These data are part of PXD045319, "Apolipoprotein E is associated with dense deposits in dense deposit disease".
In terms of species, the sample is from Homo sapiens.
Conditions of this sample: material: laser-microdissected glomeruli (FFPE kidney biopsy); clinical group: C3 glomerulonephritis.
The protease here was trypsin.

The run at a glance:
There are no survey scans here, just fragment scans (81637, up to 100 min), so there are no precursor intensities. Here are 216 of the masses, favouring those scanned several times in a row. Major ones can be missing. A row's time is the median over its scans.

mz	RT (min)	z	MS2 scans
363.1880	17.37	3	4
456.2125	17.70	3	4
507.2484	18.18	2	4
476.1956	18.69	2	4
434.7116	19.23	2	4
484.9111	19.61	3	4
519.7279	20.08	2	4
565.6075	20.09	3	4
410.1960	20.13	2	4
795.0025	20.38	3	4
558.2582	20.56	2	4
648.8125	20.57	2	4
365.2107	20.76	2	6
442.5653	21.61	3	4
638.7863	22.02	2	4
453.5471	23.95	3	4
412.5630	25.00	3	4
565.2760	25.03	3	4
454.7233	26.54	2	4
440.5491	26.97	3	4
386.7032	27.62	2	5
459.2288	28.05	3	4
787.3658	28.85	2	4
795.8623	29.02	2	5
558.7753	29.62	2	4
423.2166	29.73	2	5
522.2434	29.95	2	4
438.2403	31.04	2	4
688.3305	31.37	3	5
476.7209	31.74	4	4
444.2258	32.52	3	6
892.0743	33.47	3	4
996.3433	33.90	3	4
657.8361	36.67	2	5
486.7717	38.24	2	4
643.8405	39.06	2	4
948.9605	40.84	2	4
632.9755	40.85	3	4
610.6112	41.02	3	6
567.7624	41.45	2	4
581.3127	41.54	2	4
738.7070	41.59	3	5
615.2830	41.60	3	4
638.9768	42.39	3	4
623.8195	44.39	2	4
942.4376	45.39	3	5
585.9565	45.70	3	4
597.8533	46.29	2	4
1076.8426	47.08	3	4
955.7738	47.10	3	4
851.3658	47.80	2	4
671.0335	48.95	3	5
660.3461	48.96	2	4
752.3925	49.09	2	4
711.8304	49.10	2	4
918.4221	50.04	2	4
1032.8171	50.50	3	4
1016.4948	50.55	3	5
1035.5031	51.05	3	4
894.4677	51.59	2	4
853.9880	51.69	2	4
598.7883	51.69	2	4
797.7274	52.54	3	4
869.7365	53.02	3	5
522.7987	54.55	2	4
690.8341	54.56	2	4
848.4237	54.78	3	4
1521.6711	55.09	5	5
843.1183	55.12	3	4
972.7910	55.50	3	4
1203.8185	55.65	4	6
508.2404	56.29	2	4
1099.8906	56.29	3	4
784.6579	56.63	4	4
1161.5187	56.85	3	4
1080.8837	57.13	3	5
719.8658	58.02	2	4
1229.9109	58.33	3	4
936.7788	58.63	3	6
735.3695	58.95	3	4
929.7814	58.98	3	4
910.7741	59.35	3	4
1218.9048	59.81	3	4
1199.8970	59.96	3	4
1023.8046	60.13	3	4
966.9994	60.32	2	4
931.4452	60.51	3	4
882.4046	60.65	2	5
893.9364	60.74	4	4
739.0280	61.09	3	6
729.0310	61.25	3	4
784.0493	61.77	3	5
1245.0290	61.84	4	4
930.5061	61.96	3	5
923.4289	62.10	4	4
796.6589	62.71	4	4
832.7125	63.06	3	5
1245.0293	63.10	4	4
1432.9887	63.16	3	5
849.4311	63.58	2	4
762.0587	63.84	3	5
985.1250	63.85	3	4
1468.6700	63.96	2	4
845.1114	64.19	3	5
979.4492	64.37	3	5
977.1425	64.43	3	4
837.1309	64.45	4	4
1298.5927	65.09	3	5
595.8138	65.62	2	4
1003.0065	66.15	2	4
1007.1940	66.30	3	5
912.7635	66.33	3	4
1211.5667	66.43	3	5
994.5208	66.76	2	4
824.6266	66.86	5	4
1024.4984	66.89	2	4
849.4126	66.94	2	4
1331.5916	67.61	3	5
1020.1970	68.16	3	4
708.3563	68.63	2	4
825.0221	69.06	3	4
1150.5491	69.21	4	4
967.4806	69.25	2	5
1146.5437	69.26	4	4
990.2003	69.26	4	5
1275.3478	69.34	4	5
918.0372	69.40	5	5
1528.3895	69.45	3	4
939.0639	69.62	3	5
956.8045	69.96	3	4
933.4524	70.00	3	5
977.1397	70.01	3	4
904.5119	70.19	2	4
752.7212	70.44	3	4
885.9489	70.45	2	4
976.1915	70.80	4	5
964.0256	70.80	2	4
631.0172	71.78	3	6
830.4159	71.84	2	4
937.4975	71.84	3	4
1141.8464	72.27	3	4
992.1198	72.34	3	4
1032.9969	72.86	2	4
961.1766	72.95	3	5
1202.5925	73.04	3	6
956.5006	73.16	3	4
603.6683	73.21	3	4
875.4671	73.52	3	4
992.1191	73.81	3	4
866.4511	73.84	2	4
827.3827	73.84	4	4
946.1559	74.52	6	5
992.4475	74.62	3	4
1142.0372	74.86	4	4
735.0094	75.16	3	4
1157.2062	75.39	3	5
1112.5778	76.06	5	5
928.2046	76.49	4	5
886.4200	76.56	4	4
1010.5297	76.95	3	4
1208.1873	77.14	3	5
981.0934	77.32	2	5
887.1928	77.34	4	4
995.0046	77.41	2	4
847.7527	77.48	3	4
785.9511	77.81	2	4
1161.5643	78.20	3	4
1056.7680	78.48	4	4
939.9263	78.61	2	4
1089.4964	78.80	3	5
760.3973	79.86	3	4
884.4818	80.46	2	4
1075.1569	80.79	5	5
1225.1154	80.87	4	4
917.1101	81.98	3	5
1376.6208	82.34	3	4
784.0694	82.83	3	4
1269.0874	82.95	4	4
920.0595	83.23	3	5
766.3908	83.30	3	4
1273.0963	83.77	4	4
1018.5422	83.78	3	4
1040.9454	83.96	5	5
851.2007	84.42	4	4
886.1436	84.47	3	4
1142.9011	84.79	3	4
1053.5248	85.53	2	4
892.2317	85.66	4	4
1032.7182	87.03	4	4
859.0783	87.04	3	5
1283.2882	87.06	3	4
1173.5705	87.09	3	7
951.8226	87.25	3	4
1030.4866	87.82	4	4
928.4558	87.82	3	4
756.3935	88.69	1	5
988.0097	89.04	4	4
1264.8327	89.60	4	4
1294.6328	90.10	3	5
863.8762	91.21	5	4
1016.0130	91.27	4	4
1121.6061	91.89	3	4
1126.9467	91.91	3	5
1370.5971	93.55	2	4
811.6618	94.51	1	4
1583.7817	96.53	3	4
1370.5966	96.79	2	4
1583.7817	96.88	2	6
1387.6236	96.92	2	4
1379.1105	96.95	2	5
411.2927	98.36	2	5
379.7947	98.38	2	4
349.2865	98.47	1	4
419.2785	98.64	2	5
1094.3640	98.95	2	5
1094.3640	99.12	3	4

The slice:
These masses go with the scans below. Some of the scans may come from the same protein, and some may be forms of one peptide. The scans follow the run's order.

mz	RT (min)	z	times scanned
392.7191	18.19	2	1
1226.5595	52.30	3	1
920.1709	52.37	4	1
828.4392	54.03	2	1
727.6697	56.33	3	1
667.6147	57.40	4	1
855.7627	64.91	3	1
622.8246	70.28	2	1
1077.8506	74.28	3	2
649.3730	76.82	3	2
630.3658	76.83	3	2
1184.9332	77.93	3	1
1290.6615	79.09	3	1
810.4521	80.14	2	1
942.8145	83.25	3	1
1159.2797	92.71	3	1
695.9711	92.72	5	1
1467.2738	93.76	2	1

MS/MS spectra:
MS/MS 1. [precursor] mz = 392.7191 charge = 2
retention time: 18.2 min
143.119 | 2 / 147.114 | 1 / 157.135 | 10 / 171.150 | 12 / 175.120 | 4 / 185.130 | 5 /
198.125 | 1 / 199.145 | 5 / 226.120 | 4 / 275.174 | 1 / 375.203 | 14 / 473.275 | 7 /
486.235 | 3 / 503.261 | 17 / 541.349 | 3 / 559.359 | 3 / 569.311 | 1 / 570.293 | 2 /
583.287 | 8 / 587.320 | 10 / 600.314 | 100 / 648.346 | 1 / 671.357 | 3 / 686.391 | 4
Fragment assignments: 175.120: y1+ +R, 375.203: y3+ +AE, 503.261: y4+ +Q, 600.314: y5+ +P, 671.357: y6+ +A, 185.130: b2+ +LA, 486.235: y4-NH3+, 583.287: y5-NH3+, 157.135: a2+, 198.125: int PQ-CO, 226.120: int PQ
Candidate sequences:
* LAPQAER (prob. 0.99)

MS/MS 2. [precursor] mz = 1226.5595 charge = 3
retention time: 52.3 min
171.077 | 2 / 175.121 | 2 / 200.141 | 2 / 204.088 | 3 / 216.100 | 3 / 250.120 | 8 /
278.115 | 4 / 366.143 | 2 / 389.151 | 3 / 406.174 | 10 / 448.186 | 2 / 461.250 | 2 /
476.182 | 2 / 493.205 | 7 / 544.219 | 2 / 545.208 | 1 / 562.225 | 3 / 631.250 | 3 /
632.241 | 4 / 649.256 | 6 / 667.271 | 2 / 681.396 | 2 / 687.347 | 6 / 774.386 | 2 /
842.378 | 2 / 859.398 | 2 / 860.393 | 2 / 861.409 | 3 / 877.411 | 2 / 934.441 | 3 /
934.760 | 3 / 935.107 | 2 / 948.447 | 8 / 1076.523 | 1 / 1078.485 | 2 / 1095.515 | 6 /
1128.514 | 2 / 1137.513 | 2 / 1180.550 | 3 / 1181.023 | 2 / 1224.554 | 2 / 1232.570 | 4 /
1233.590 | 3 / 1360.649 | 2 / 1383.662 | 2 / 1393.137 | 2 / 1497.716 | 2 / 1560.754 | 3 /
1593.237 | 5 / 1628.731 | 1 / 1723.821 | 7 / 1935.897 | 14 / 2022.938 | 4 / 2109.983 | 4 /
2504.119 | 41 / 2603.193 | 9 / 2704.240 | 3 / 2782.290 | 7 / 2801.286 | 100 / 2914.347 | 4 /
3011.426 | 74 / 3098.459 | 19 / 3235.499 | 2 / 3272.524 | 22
Fragment assignments: 175.121: y1+ +R, 461.250: y4+ +SQA, 687.347: y6+ +PE, 774.386: y7+ +S, 861.409: y8+ +S, 948.447: y9+ +S, 1095.515: y10+ +F, 1232.570: y11+ +H, 1360.649: y12+ +Q, 1560.754: y14+ +SL, 1723.821: y15+ +Y, 1935.897: y17+ +PD, 2022.938: y18+ +S, 2109.983: y19+ +S, 1180.550: y21++ +SY, 2504.119: y23+ +GS, 2603.193: y24+ +V, 2704.240: y25+ +T, 2801.286: y26+ +P, 2914.347: y27+ +L, 3011.426: y28+ +P, 3098.459: y29+ +S, 1593.237: y30++ +S, 3272.524: y31+ +S, 278.115: b2+ +NY, 406.174: b3+ +Q, 493.205: b4+ +S, 667.271: b6+ +SS, 877.411: b8+ +PL, 1078.485: y10-NH3+, 1128.514: y20-NH3++, 1497.716: y28-NH3++, 389.151: b3-NH3+, 476.182: b4-NH3+, 562.225: b5-H2O+, 649.256: b6-H2O+, 859.398: b8-H2O+, 860.393: b8-NH3+, 250.120: a2+, 216.100: int QS
Candidate sequences:
* NYQSSSPLPTVGSSYSSPDYSLQHFSSSPESQAR (prob. 0.99)

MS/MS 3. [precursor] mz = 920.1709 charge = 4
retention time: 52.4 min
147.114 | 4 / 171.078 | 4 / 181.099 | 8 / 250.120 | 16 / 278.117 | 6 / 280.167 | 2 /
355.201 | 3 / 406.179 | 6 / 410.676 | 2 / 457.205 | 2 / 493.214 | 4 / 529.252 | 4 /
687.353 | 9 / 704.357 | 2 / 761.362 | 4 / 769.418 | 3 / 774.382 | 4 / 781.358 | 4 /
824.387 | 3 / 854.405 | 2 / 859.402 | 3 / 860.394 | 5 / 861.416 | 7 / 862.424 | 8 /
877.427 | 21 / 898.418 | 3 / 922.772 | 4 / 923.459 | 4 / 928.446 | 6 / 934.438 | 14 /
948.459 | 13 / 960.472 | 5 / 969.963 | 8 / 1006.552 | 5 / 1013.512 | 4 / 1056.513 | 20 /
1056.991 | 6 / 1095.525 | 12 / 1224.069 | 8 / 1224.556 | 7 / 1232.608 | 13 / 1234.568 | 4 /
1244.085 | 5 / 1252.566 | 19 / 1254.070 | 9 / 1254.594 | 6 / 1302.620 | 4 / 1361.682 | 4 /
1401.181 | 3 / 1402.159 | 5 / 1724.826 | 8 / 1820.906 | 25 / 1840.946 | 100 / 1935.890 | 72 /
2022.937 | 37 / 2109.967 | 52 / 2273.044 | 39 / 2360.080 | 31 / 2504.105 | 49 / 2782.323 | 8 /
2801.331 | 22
Same neutral mass as scan 2, at another charge and at about the same time. The peaks in common include that scan's y8+, y9+, y10+, y17+, y18+, y19+, y23+ and y26+.
Fragment assignments: 687.353: y6+, 774.382: y7+ +S, 861.416: y8+ +S, 948.459: y9+ +S, 1095.525: y10+ +F, 862.424: y15++, 1935.890: y17+ +PD, 2022.937: y18+ +S, 2109.967: y19+ +S, 2273.044: y20+ +Y, 2360.080: y21+ +S, 1224.069: y22++ +S, 2504.105: y23+ +G, 1252.566: y23++, 2801.331: y26+ +PTV, 934.438: y26+++, 278.117: b2+ +NY, 406.179: b3+ +Q, 493.214: b4+ +S, 877.427: b8+, 859.402: b8-H2O+, 860.394: b8-NH3+, 250.120: a2+, 355.201: int PTVG
Candidate sequences:
* NYQSSSPLPTVGSSYSSPDYSLQHFSSSPESQAR (prob. 0.90)

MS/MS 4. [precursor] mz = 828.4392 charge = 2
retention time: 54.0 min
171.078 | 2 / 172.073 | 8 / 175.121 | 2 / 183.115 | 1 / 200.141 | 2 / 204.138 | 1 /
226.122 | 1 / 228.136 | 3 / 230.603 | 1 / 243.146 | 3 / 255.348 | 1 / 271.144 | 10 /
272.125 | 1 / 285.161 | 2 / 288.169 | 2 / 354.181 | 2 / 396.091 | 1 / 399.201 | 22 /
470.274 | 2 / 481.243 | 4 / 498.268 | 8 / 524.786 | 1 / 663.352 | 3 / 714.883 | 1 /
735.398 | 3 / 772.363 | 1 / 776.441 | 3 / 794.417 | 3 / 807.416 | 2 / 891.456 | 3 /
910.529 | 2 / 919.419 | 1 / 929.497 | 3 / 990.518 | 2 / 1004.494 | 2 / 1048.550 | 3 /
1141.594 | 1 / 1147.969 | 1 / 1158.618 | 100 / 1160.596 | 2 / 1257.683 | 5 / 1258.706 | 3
Fragment assignments: 175.121: y1+ +R, 663.352: y7+, 776.441: y8+ +I, 891.456: y9+ +D, 990.518: y10+ +V, 1158.618: y12+ +PA, 1257.683: y13+ +V, 172.073: b2+ +(+57.02)-GG, 271.144: b3+ +V, 399.201: b4+ +Q, 498.268: b5+ +V, 1141.594: y12-NH3+, 481.243: b5-NH3+, 243.146: a3+, 470.274: a5+, 200.141: int VQ-CO, 228.136: int VQ
Candidate sequences:
* (+57.02)-GGVQVPAVDISSSLGGR (prob. 0.70)

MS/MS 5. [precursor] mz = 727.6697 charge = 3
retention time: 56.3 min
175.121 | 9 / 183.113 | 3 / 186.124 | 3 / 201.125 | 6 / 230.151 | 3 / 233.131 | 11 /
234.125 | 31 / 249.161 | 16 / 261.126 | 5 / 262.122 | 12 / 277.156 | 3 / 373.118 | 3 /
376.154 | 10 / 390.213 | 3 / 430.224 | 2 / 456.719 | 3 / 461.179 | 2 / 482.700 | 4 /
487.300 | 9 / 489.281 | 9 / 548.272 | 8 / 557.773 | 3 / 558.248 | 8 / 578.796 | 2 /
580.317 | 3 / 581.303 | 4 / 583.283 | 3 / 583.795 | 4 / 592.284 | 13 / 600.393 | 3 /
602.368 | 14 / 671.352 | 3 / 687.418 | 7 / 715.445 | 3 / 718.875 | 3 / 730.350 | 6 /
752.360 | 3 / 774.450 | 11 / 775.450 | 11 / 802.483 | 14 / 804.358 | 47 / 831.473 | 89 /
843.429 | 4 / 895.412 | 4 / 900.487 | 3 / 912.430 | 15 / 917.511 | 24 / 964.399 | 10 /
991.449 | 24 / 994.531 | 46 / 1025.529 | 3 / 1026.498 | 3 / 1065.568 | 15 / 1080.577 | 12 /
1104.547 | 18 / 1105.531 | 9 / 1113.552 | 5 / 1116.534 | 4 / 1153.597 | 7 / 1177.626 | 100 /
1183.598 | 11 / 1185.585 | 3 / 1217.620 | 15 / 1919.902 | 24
Fragment assignments: 592.284: y5+, 804.358: y7+ +PD, 964.399: y8+ +C(+57.02), 482.700: y8++, 1919.902: y16+, 262.122: b2+ +(+57.02)-GF, 991.449: b8+, 1104.547: b9+ +I, 1217.620: b10+ +L, 895.412: y15-NH3++, 234.125: a2+
Candidate sequences:
* (+57.02)-GFLTERDDILC(+57.02)PDC(+57.02)GKDI (prob. 0.35)

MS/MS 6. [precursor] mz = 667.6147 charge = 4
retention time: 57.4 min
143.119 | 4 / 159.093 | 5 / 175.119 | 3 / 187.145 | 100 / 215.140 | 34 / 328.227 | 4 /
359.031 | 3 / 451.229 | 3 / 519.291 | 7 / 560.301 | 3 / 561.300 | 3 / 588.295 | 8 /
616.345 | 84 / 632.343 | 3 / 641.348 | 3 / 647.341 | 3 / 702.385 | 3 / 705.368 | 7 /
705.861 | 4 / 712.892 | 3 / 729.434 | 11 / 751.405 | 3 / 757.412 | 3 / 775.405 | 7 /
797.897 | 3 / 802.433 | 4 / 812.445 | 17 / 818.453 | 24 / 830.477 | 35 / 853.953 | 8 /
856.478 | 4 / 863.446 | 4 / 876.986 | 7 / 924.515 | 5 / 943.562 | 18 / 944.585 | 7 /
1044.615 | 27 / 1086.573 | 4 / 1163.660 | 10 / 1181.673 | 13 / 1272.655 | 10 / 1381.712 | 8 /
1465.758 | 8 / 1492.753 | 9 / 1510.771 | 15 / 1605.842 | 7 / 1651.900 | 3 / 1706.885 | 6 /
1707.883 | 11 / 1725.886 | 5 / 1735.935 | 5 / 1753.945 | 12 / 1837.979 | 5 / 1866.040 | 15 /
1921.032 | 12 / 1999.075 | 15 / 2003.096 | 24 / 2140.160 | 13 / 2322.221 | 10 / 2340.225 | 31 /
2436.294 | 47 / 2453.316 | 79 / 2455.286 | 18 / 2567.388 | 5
Fragment assignments: 175.119: y1+ +R, 519.291: y5+, 616.345: y6+ +P, 729.434: y7+ +L, 830.477: y8+ +T, 943.562: y9+ +L, 1044.615: y10+ +T, 1181.673: y11+ +H, 712.892: y13++ +GW, 1651.900: y15+ +NL, 876.986: y16++ +T, 1866.040: y17+ +I, 2003.096: y18+ +H, 2140.160: y19+ +H, 2340.225: y21+ +AE, 2453.316: y22+ +L, 818.453: y22+++, 215.140: b2+ +TL, 328.227: b3+ +L, 802.433: b7+, 1837.979: b16+, 1163.660: y11-H2O+, 1735.935: y16-NH3+, 924.515: y17-H2O++, 2322.221: y21-H2O+, 2436.294: y22-NH3+, 1605.842: b14-H2O+, 1706.885: b15-H2O+, 1707.883: b15-NH3+, 853.953: b15-H2O++, 1921.032: b17-H2O+, 187.145: a2+, 451.229: int LAEH, 159.093: W immonium
Candidate sequences:
* TLLAEHHITNLGWHTLTLPSSGLR (prob. 0.99)

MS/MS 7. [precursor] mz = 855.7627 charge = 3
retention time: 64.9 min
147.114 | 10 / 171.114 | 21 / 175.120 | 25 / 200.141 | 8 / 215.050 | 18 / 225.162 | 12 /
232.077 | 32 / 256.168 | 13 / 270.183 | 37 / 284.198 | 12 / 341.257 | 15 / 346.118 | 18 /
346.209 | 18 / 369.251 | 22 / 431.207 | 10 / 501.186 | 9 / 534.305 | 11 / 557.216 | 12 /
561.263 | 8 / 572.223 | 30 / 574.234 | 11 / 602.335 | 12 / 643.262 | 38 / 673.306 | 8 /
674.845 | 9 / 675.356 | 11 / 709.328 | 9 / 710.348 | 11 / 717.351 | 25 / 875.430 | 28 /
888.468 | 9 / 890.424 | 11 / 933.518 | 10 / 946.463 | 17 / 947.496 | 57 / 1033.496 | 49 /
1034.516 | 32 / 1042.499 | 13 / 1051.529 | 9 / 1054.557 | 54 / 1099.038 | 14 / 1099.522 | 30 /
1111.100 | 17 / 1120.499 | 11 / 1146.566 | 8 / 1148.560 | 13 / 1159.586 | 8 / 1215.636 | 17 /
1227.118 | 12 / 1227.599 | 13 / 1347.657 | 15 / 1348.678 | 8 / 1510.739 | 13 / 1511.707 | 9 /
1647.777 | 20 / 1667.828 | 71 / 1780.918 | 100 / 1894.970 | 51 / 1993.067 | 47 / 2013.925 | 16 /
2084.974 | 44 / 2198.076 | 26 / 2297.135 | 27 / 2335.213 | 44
Fragment assignments: 175.120: y1+ +R, 602.335: y5+, 717.351: y6+ +D, 875.430: y8+ +SA, 946.463: y9+ +A, 1033.496: y10+ +S, 1146.566: y11+ +I, 1347.657: y13+ +SN, 1510.739: y14+ +Y, 1647.777: y15+ +H, 1042.499: y19++, 1099.038: y20++ +I, 1148.560: y21++ +V, 171.114: b2+ +IG, 270.183: b3+ +V, 369.251: b4+ +V, 341.257: a4+, 256.168: int GVV, 284.198: int VIA
Candidate sequences:
* IGVVIAAYMHYSNISASADQALDR (prob. 0.99)

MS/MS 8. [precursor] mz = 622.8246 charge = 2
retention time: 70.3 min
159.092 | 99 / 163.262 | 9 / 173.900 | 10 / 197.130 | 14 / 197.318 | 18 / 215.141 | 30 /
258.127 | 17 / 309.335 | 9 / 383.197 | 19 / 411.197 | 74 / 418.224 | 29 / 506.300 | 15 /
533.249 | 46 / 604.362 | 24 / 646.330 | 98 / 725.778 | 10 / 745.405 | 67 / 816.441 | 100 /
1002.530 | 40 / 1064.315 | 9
Fragment assignments: 418.224: y3+ +GWR, 533.249: y4+ +N(+0.98), 646.330: y5+ +L, 745.405: y6+ +V, 816.441: y7+ +A, 1002.530: y8+ +W, 215.141: a2+, 258.127: int WA, 159.092: W immonium
Candidate sequences:
* ELWAVLN(+0.98)GWR (prob. 0.99)

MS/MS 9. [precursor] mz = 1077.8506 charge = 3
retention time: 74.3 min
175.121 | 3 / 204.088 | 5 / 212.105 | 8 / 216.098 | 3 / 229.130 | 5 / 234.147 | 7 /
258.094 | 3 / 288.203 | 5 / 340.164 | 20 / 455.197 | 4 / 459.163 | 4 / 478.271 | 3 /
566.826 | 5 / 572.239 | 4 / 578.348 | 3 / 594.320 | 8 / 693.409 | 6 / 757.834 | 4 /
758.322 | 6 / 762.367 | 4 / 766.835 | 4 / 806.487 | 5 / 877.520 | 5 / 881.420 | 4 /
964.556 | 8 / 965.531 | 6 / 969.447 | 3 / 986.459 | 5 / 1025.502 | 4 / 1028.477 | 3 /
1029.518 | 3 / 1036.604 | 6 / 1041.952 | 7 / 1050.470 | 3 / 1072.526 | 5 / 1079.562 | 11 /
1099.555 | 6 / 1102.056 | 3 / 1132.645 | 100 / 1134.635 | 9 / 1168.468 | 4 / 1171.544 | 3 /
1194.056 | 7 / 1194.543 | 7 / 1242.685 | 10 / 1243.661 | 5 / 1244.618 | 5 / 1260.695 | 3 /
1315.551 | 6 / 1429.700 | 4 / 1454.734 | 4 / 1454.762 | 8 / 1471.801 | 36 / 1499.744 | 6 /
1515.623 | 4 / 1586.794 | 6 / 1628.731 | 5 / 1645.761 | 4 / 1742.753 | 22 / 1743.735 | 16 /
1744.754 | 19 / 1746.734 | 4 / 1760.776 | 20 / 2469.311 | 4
Fragment assignments: 234.147: y2+ +SK, 594.320: y5+ +NFV, 693.409: y6+ +V, 806.487: y7+ +I, 877.520: y8+ +A, 964.556: y9+ +S, 1132.645: y11+ +PA, 566.826: y11++, 1260.695: y12+ +Q, 1471.801: y14+ +PN, 1429.700: y26++, 766.835: b14++, 1645.761: b15+ +L, 1760.776: b16+ +D, 1050.470: b19++ +PNQ, 1499.744: b28++, 1242.685: y12-H2O+, 1243.661: y12-NH3+, 1454.762: y14-NH3+, 572.239: b6-H2O+, 1168.468: b11-NH3+, 1315.551: b12-NH3+, 1515.623: b14-NH3+, 757.834: b14-H2O++, 758.322: b14-NH3++, 1628.731: b15-NH3+, 1742.753: b16-H2O+, 1743.735: b16-NH3+, 1041.952: b19-NH3++, 212.105: int PN, 340.164: int PNQ, 1744.754: b16-NH3+ isotope
Candidate sequences:
* QGSTTDNAC(+57.02)HLFAELDPNQPASAIVNFVSK (prob. 0.90)

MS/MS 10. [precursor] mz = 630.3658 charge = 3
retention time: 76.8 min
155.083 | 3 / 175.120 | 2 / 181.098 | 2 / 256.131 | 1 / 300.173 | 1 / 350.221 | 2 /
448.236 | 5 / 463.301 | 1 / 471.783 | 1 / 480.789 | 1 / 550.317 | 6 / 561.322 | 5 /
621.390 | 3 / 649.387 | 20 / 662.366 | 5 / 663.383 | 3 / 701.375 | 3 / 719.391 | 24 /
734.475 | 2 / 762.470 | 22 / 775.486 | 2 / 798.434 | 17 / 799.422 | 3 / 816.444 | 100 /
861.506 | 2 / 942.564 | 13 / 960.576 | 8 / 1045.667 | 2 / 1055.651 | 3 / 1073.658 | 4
Fragment assignments: 175.120: y1+ +R, 448.236: y3+ +C(+57.02)L, 561.322: y4+ +L, 662.366: y5+ +T, 719.391: y6+ +G, 816.444: y7+ +P, 300.173: b2+ +LW, 550.317: b4+ +LH, 649.387: b5+ +V, 762.470: b6+ +L, 960.576: b8+ +PT, 480.789: b8++, 1073.658: b9+ +L, 701.375: y6-H2O+, 798.434: y7-H2O+, 799.422: y7-NH3+, 942.564: b8-H2O+, 471.783: b8-H2O++, 1055.651: b9-H2O+, 621.390: a5+, 734.475: a6+, 1045.667: a9+, 155.083: int PG, 256.131: int PGT, 350.221: int LHV
Candidate sequences:
* LWLHVLPTLPGTLC(+57.02)LR (prob. 0.99)

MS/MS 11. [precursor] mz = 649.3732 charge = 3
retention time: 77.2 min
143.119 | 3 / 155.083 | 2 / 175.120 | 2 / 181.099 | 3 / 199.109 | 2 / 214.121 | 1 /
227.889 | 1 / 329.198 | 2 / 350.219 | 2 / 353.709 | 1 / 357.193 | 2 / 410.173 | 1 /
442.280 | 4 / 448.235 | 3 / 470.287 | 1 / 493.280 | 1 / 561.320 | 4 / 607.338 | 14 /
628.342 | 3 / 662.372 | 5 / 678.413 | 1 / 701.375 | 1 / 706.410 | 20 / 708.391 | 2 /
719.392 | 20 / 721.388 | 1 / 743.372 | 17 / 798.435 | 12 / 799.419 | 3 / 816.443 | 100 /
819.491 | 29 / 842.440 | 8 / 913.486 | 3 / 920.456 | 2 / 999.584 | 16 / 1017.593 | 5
Relative to scan 10, the neutral mass is about 57.02 Da heavier. The peaks in common include that scan's y1+, y3+, y4+, y5+, y6+ and y7+. Moved by the same mass: scan 10's b2+ to 357.193, b4+ to 607.338, b5+ to 706.410, b6+ to 819.491, b8+ to 1017.593.
Fragment assignments: 175.120: y1+ +R, 448.235: y3+ +C(+57.02)L, 561.320: y4+ +L, 662.372: y5+ +T, 719.392: y6+ +G, 816.443: y7+ +P, 357.193: b2+ +(+57.02)-LW, 607.338: b4+ +LH, 706.410: b5+ +V, 353.709: b5++, 819.491: b6+ +L, 1017.593: b8+ +PT, 701.375: y6-H2O+, 798.435: y7-H2O+, 799.419: y7-NH3+, 999.584: b8-H2O+, 143.119: a1+, 329.198: a2+, 442.280: a3+, 678.413: a5+, 155.083: int PG, 181.099: int PT-H2O, 199.109: int PT, 350.219: int LHV
Candidate sequences:
* (+57.02)-LWLHVLPTLPGTLC(+57.02)LR (prob. 0.70)

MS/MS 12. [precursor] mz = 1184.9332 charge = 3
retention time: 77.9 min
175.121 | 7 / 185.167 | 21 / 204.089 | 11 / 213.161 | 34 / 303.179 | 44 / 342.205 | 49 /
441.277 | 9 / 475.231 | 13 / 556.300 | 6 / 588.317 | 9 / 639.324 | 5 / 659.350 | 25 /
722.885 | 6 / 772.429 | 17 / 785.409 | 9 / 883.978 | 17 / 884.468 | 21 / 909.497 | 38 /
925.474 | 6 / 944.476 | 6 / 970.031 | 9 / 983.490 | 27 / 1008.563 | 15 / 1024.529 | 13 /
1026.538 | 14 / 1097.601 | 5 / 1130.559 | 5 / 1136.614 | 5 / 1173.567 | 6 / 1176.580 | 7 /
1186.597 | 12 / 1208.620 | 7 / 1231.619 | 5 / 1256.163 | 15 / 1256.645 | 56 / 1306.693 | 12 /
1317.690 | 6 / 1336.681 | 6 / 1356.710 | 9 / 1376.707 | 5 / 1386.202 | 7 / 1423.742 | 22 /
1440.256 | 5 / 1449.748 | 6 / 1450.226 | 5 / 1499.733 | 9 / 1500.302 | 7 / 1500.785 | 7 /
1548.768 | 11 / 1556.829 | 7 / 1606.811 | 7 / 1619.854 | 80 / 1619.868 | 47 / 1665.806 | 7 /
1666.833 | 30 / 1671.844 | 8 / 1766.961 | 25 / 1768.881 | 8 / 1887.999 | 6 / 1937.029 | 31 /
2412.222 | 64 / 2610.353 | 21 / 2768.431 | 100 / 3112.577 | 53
Fragment assignments: 175.121: y1+ +R, 303.179: y2+ +Q, 475.231: y4+ +GD, 588.317: y5+ +L, 659.350: y6+ +A, 772.429: y7+ +L, 909.497: y8+ +H, 1008.563: y9+ +V, 1136.614: y10+ +Q, 1423.742: y13+ +SEA, 1619.854: y15+ +PV, 1766.961: y16+ +F, 883.978: y16++, 1937.029: y18+ +GL, 1026.538: y19++ +D, 2412.222: y22+ +C(+57.02)SL, 1256.163: y23++ +V, 2610.353: y24+ +V, 2768.431: y26+ +GT, 3112.577: y29+ +DTQ, 213.161: b2+ +VL, 342.205: b3+ +E, 441.277: b4+ +V, 556.300: b5+ +D, 785.409: b7+ +TQ, 1440.256: y27-NH3++, 925.474: b9-H2O+, 1024.529: b10-H2O+, 1768.881: b17-H2O+, 185.167: a2+
Candidate sequences:
* VLEVDTQGTVVC(+57.02)SLDGLFPVSEAQVHLALGDQR (prob. 0.99)

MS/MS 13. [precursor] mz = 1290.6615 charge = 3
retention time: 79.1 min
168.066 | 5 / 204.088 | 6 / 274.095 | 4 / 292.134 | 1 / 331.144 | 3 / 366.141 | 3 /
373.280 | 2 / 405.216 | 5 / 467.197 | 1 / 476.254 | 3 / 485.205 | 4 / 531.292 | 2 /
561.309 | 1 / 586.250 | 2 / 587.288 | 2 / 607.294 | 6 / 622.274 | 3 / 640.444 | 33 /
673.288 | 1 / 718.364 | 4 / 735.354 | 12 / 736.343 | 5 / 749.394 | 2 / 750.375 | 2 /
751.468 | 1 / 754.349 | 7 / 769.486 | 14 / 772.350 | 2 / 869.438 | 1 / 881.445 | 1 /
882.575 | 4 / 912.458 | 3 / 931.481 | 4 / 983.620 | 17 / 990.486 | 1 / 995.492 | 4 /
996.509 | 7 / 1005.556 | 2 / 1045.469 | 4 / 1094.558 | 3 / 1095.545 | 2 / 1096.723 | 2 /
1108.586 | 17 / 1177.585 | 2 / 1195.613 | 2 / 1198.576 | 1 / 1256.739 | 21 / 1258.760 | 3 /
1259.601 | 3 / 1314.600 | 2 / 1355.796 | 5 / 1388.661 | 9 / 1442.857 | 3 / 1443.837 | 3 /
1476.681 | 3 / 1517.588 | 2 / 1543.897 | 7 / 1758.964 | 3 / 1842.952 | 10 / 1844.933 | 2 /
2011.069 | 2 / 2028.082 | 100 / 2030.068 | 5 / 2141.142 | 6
Fragment assignments: 373.280: y3+ +LLK, 640.444: y6+ +PGL, 769.486: y7+ +E, 882.575: y8+ +I, 983.620: y9+ +T, 1256.739: y11+ +C(+57.02)I, 1355.796: y12+ +V, 1543.897: y14+ +TS, 1758.964: y16+ +SQ, 2028.082: y19+ +PGD, 405.216: b3+ +IYQ, 476.254: b4+ +A, 607.294: b5+ +M, 735.354: b6+ +Q, 931.481: b8+ +PV, 751.468: y7-H2O+, 2011.069: y19-NH3+, 1177.585: b10-H2O+, 331.144: int QAM, 485.205: int PGDSQ, 586.250: int PGDSQT
Candidate sequences:
* IYQAMQPVYTSGIYNIPGDSQTSVC(+57.02)ITIEPGLLLK (prob. 0.99)

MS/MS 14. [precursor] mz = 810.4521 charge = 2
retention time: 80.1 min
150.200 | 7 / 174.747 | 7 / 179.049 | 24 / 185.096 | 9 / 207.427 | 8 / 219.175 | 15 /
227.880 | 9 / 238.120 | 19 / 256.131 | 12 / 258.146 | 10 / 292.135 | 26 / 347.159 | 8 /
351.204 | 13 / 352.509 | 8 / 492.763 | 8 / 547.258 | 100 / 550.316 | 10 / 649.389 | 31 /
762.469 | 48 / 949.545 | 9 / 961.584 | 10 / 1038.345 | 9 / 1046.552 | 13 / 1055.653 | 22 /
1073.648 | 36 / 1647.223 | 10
Relative to scan 10, the neutral mass is about 269.19 Da lighter. Recurring here: that scan's b4+, b5+, b6+ and b9+. Moved by the same mass: that scan's y3+ to 179.049 (y1+ here), y4+ to 292.135 (y2+ here), y7+ to 547.258 (y5+ here).
Fragment assignments: 179.049: y1+ +C(+57.02), 292.135: y2+ +L, 547.258: y5+ +PGT, 550.316: b4+, 649.389: b5+ +V, 762.469: b6+ +L, 1073.648: b9+ +PTL, 1055.653: b9-H2O+, 238.120: int PGT-H2O, 256.131: int PGT
Candidate sequences:
* LWLHVLPTLPGTLC(+57.02) (prob. 0.90)

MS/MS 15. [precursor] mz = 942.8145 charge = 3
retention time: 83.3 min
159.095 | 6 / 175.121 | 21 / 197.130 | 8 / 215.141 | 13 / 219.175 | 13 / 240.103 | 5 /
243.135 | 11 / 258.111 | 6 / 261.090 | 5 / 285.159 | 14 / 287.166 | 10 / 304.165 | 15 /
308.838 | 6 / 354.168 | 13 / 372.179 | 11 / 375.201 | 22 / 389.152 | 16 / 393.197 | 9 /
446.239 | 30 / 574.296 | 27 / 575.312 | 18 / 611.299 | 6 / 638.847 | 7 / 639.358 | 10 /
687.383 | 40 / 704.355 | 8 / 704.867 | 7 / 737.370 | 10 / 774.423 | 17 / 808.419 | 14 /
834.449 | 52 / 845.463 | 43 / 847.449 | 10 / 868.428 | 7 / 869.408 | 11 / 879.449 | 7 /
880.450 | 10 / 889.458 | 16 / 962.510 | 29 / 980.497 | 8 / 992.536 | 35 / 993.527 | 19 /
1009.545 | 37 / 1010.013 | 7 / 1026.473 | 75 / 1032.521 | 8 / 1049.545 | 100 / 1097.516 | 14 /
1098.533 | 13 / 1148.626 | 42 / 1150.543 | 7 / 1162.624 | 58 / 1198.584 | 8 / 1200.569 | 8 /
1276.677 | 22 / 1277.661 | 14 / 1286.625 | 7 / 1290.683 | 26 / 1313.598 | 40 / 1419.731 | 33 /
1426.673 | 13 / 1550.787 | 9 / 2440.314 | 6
Fragment assignments: 175.121: y1+ +R, 304.165: y2+ +E, 375.201: y3+ +A, 446.239: y4+ +A, 574.296: y5+ +Q, 687.383: y6+ +L, 834.449: y7+ +F, 962.510: y8+ +Q, 1049.545: y9+ +S, 1162.624: y10+ +I, 1290.683: y11+ +Q, 1419.731: y12+ +E, 1550.787: y13+ +M, 1148.626: b10+, 1276.677: b11+ +Q, 638.847: b11++, 704.355: b12++ +M, 889.458: b15++ +EQI, 1032.521: y9-NH3+, 393.197: b7-NH3++, 880.450: b15-H2O++, 258.111: int EQ, 261.090: int ME, 389.152: int QME
Candidate sequences:
* (+26.02)-KIQASTM(+15.99)AFKQMEQISQFLQAAER (prob. 0.25)

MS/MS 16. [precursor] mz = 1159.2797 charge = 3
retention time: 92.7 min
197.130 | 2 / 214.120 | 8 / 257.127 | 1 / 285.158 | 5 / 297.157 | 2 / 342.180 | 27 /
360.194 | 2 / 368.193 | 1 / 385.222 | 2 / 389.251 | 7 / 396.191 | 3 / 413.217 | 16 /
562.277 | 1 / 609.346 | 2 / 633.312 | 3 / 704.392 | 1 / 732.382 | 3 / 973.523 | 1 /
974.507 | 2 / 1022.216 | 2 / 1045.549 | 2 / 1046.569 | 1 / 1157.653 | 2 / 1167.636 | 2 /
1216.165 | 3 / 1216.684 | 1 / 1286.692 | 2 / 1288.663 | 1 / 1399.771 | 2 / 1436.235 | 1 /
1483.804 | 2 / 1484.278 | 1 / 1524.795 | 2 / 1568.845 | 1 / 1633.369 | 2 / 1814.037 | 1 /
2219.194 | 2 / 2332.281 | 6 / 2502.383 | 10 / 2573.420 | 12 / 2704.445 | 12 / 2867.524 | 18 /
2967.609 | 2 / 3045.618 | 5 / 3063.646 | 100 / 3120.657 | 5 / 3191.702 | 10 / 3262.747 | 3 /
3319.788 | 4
Fragment assignments: 389.251: y3+ +NKK, 973.523: y9+, 1157.653: y11+ +LA, 1286.692: y12+ +E, 1399.771: y13+ +L, 2219.194: y20+, 2332.281: y21+ +L, 1216.165: y22++ +V, 2502.383: y23+ +A, 2573.420: y24+ +A, 2704.445: y25+ +M, 2867.524: y26+ +Y, 1483.804: y27++ +V, 3063.646: y28+ +P, 3191.702: y30+ +GA, 3262.747: y31+ +A, 3319.788: y32+ +G, 214.120: b2+ +(+57.02)-VG, 285.158: b3+ +A, 342.180: b4+ +G, 413.217: b5+ +A, 609.346: b7+ +PV, 3045.618: y28-H2O+, 385.222: a5+, 197.130: int PV, 257.127: int NAA, 297.157: int AGAP, 360.194: int PVY, 562.277: int PVYMA, 633.312: int PVYMAA
Candidate sequences:
* (+57.02)-VGAGAPVYMAAVLEYLTAEILELAGNAARDNKK (prob. 0.85)

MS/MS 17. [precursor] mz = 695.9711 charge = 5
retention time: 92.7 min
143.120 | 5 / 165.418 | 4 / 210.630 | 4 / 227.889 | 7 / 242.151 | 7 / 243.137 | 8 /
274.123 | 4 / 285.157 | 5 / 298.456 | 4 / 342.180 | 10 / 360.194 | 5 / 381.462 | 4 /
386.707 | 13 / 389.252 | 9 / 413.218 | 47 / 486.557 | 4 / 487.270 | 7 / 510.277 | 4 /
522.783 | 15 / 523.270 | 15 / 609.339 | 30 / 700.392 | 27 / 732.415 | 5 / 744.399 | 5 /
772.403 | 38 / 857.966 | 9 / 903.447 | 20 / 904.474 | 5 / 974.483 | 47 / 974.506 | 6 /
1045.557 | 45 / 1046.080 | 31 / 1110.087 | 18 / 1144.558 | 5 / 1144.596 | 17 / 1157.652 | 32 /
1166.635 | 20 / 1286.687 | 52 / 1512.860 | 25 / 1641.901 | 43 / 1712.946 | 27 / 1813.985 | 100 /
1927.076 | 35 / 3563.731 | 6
The same neutral mass as scan 16, at another charge and at about the same time. Shared peaks include scan 16's b3+, b4+, b5+, b7+, y3+, y11+ and y12+.
Fragment assignments: 389.252: y3+ +NKK, 487.270: y9++, 522.783: y10++ +A, 1157.652: y11+ +L, 1286.687: y12+ +E, 700.392: y13++ +L, 1512.860: y14+ +I, 1641.901: y15+ +E, 1712.946: y16+ +A, 1813.985: y17+ +T, 1927.076: y18+ +L, 1110.087: y20++ +EY, 1166.635: y21++ +L, 285.157: b3+ +(+57.02)-VGA, 342.180: b4+ +G, 413.218: b5+ +A, 609.339: b7+ +PV, 772.403: b8+ +Y, 903.447: b9+ +M, 974.483: b10+ +A, 1144.596: b12+ +AV, 242.151: int AAV, 243.137: int LE, 274.123: int MAA, 360.194: int PVY
Candidate sequences:
* (+57.02)-VGAGAPVYMAAVLEYLTAEILELAGNAARDNKK (prob. 0.75)

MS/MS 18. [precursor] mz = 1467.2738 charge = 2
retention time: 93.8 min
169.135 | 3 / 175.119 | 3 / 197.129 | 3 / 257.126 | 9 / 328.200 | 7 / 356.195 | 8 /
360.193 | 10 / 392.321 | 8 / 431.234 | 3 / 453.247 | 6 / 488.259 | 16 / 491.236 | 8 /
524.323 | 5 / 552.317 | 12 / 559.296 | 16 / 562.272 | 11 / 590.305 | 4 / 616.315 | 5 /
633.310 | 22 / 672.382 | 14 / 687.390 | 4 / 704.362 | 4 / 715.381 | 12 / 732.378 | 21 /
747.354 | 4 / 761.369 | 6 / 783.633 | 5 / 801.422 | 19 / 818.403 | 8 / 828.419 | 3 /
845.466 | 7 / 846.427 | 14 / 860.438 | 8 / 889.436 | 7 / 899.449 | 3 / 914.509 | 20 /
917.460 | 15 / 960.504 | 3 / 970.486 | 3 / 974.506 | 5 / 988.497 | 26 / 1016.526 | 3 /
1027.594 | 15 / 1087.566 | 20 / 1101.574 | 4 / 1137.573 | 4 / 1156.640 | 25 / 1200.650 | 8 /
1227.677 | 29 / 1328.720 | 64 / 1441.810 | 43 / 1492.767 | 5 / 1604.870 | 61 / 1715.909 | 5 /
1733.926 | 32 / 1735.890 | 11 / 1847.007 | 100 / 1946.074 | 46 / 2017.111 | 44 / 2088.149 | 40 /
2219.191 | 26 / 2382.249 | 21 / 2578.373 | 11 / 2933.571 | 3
Fragment assignments: 175.119: y1+ +R, 431.234: y4+ +NAA, 488.259: y5+ +G, 559.296: y6+ +A, 672.382: y7+ +L, 801.422: y8+ +E, 914.509: y9+ +L, 1027.594: y10+ +I, 1156.640: y11+ +E, 1227.677: y12+ +A, 1328.720: y13+ +T, 1441.810: y14+ +L, 1604.870: y15+ +Y, 1733.926: y16+ +E, 1847.007: y17+ +L, 1946.074: y18+ +V, 2017.111: y19+ +A, 2088.149: y20+ +A, 2219.191: y21+ +M, 2382.249: y22+ +Y, 2578.373: y24+ +PV, 356.195: b5+, 453.247: b6+ +P, 552.317: b7+ +V, 715.381: b8+ +Y, 846.427: b9+ +M, 917.460: b10+ +A, 988.497: b11+ +A, 1087.566: b12+ +V, 1200.650: b13+ +L, 1492.767: b15+ +EY, 1715.909: y16-H2O+, 1101.574: y21-NH3++, 828.419: b9-H2O+, 899.449: b10-H2O+, 970.486: b11-H2O+, 328.200: a5+, 524.323: a7+, 687.390: a8+, 960.504: a11+, 2933.571: precursor+, 169.135: int PV-CO, 197.129: int PV, 257.126: int NAA, 360.193: int PVY, 491.236: int PVYM, 562.272: int PVYMA, 633.310: int PVYMAA
Candidate sequences:
* VGAGAPVYMAAVLEYLTAEILELAGNAAR (prob. 0.99)

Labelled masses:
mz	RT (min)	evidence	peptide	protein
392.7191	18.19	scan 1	LAPQAER	INHBE
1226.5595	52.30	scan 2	NYQSSSPLPTVGSSYSSPDYSLQHFSSSPESQAR	TNS1
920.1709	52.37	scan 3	NYQSSSPLPTVGSSYSSPDYSLQHFSSSPESQAR	TNS1
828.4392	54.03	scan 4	(+57.02)-GGVQVPAVDISSSLGGR (uncertain)	AHNAK, if the peptide is right
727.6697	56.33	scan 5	(+57.02)-GFLTERDDILC(+57.02)PDC(+57.02)GKDI (only a guess)	FHL2, if the peptide is right
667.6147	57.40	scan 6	TLLAEHHITNLGWHTLTLPSSGLR	INHBE
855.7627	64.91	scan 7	IGVVIAAYMHYSNISASADQALDR	TNS1
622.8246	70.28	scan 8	ELWAVLN(+0.98)GWR	SRI
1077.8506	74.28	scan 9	QGSTTDNAC(+57.02)HLFAELDPNQPASAIVNFVSK	TNS1
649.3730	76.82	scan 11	(+57.02)-LWLHVLPTLPGTLC(+57.02)LR (uncertain)	INHBE, if the peptide is right
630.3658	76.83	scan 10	LWLHVLPTLPGTLC(+57.02)LR	INHBE
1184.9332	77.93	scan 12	VLEVDTQGTVVC(+57.02)SLDGLFPVSEAQVHLALGDQR	ICAM1
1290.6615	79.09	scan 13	IYQAMQPVYTSGIYNIPGDSQTSVC(+57.02)ITIEPGLLLK	TNS1
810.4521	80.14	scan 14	LWLHVLPTLPGTLC(+57.02)	INHBE
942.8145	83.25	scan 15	(+26.02)-KIQASTM(+15.99)AFKQMEQISQFLQAAER (only a guess)	TAGLN2, if the peptide is right
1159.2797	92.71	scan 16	(+57.02)-VGAGAPVYMAAVLEYLTAEILELAGNAARDNKK	H2AC18 (or a close relative)
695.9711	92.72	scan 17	(+57.02)-VGAGAPVYMAAVLEYLTAEILELAGNAARDNKK (uncertain)	H2AC18 (or a close relative), if the peptide is right
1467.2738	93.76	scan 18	VGAGAPVYMAAVLEYLTAEILELAGNAAR	H2AC18 (or a close relative)

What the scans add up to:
- Scans 1, 6, 10 and 14: 4 peptides of Inhibin beta E chain (INHBE, P58166). These scans cover residues 34-40, 126-141 and 156-179 of its 350 residues. Scan 11 may belong here too.
- Scans 2, 3, 7, 9 and 13: 4 peptides of Tensin-1 (TNS1, Q9HBL0). These scans cover residues 245-268, 334-368, 1234-1267 and 1801-1830 of its 1839 residues.
- Scans 16 and 18: 2 peptides of Histone H2A type 2-A (H2AC18, Q6FI13). These scans cover residues 44-76 of its 130 residues. Each could also come from a close relative. Scan 17 may belong here too.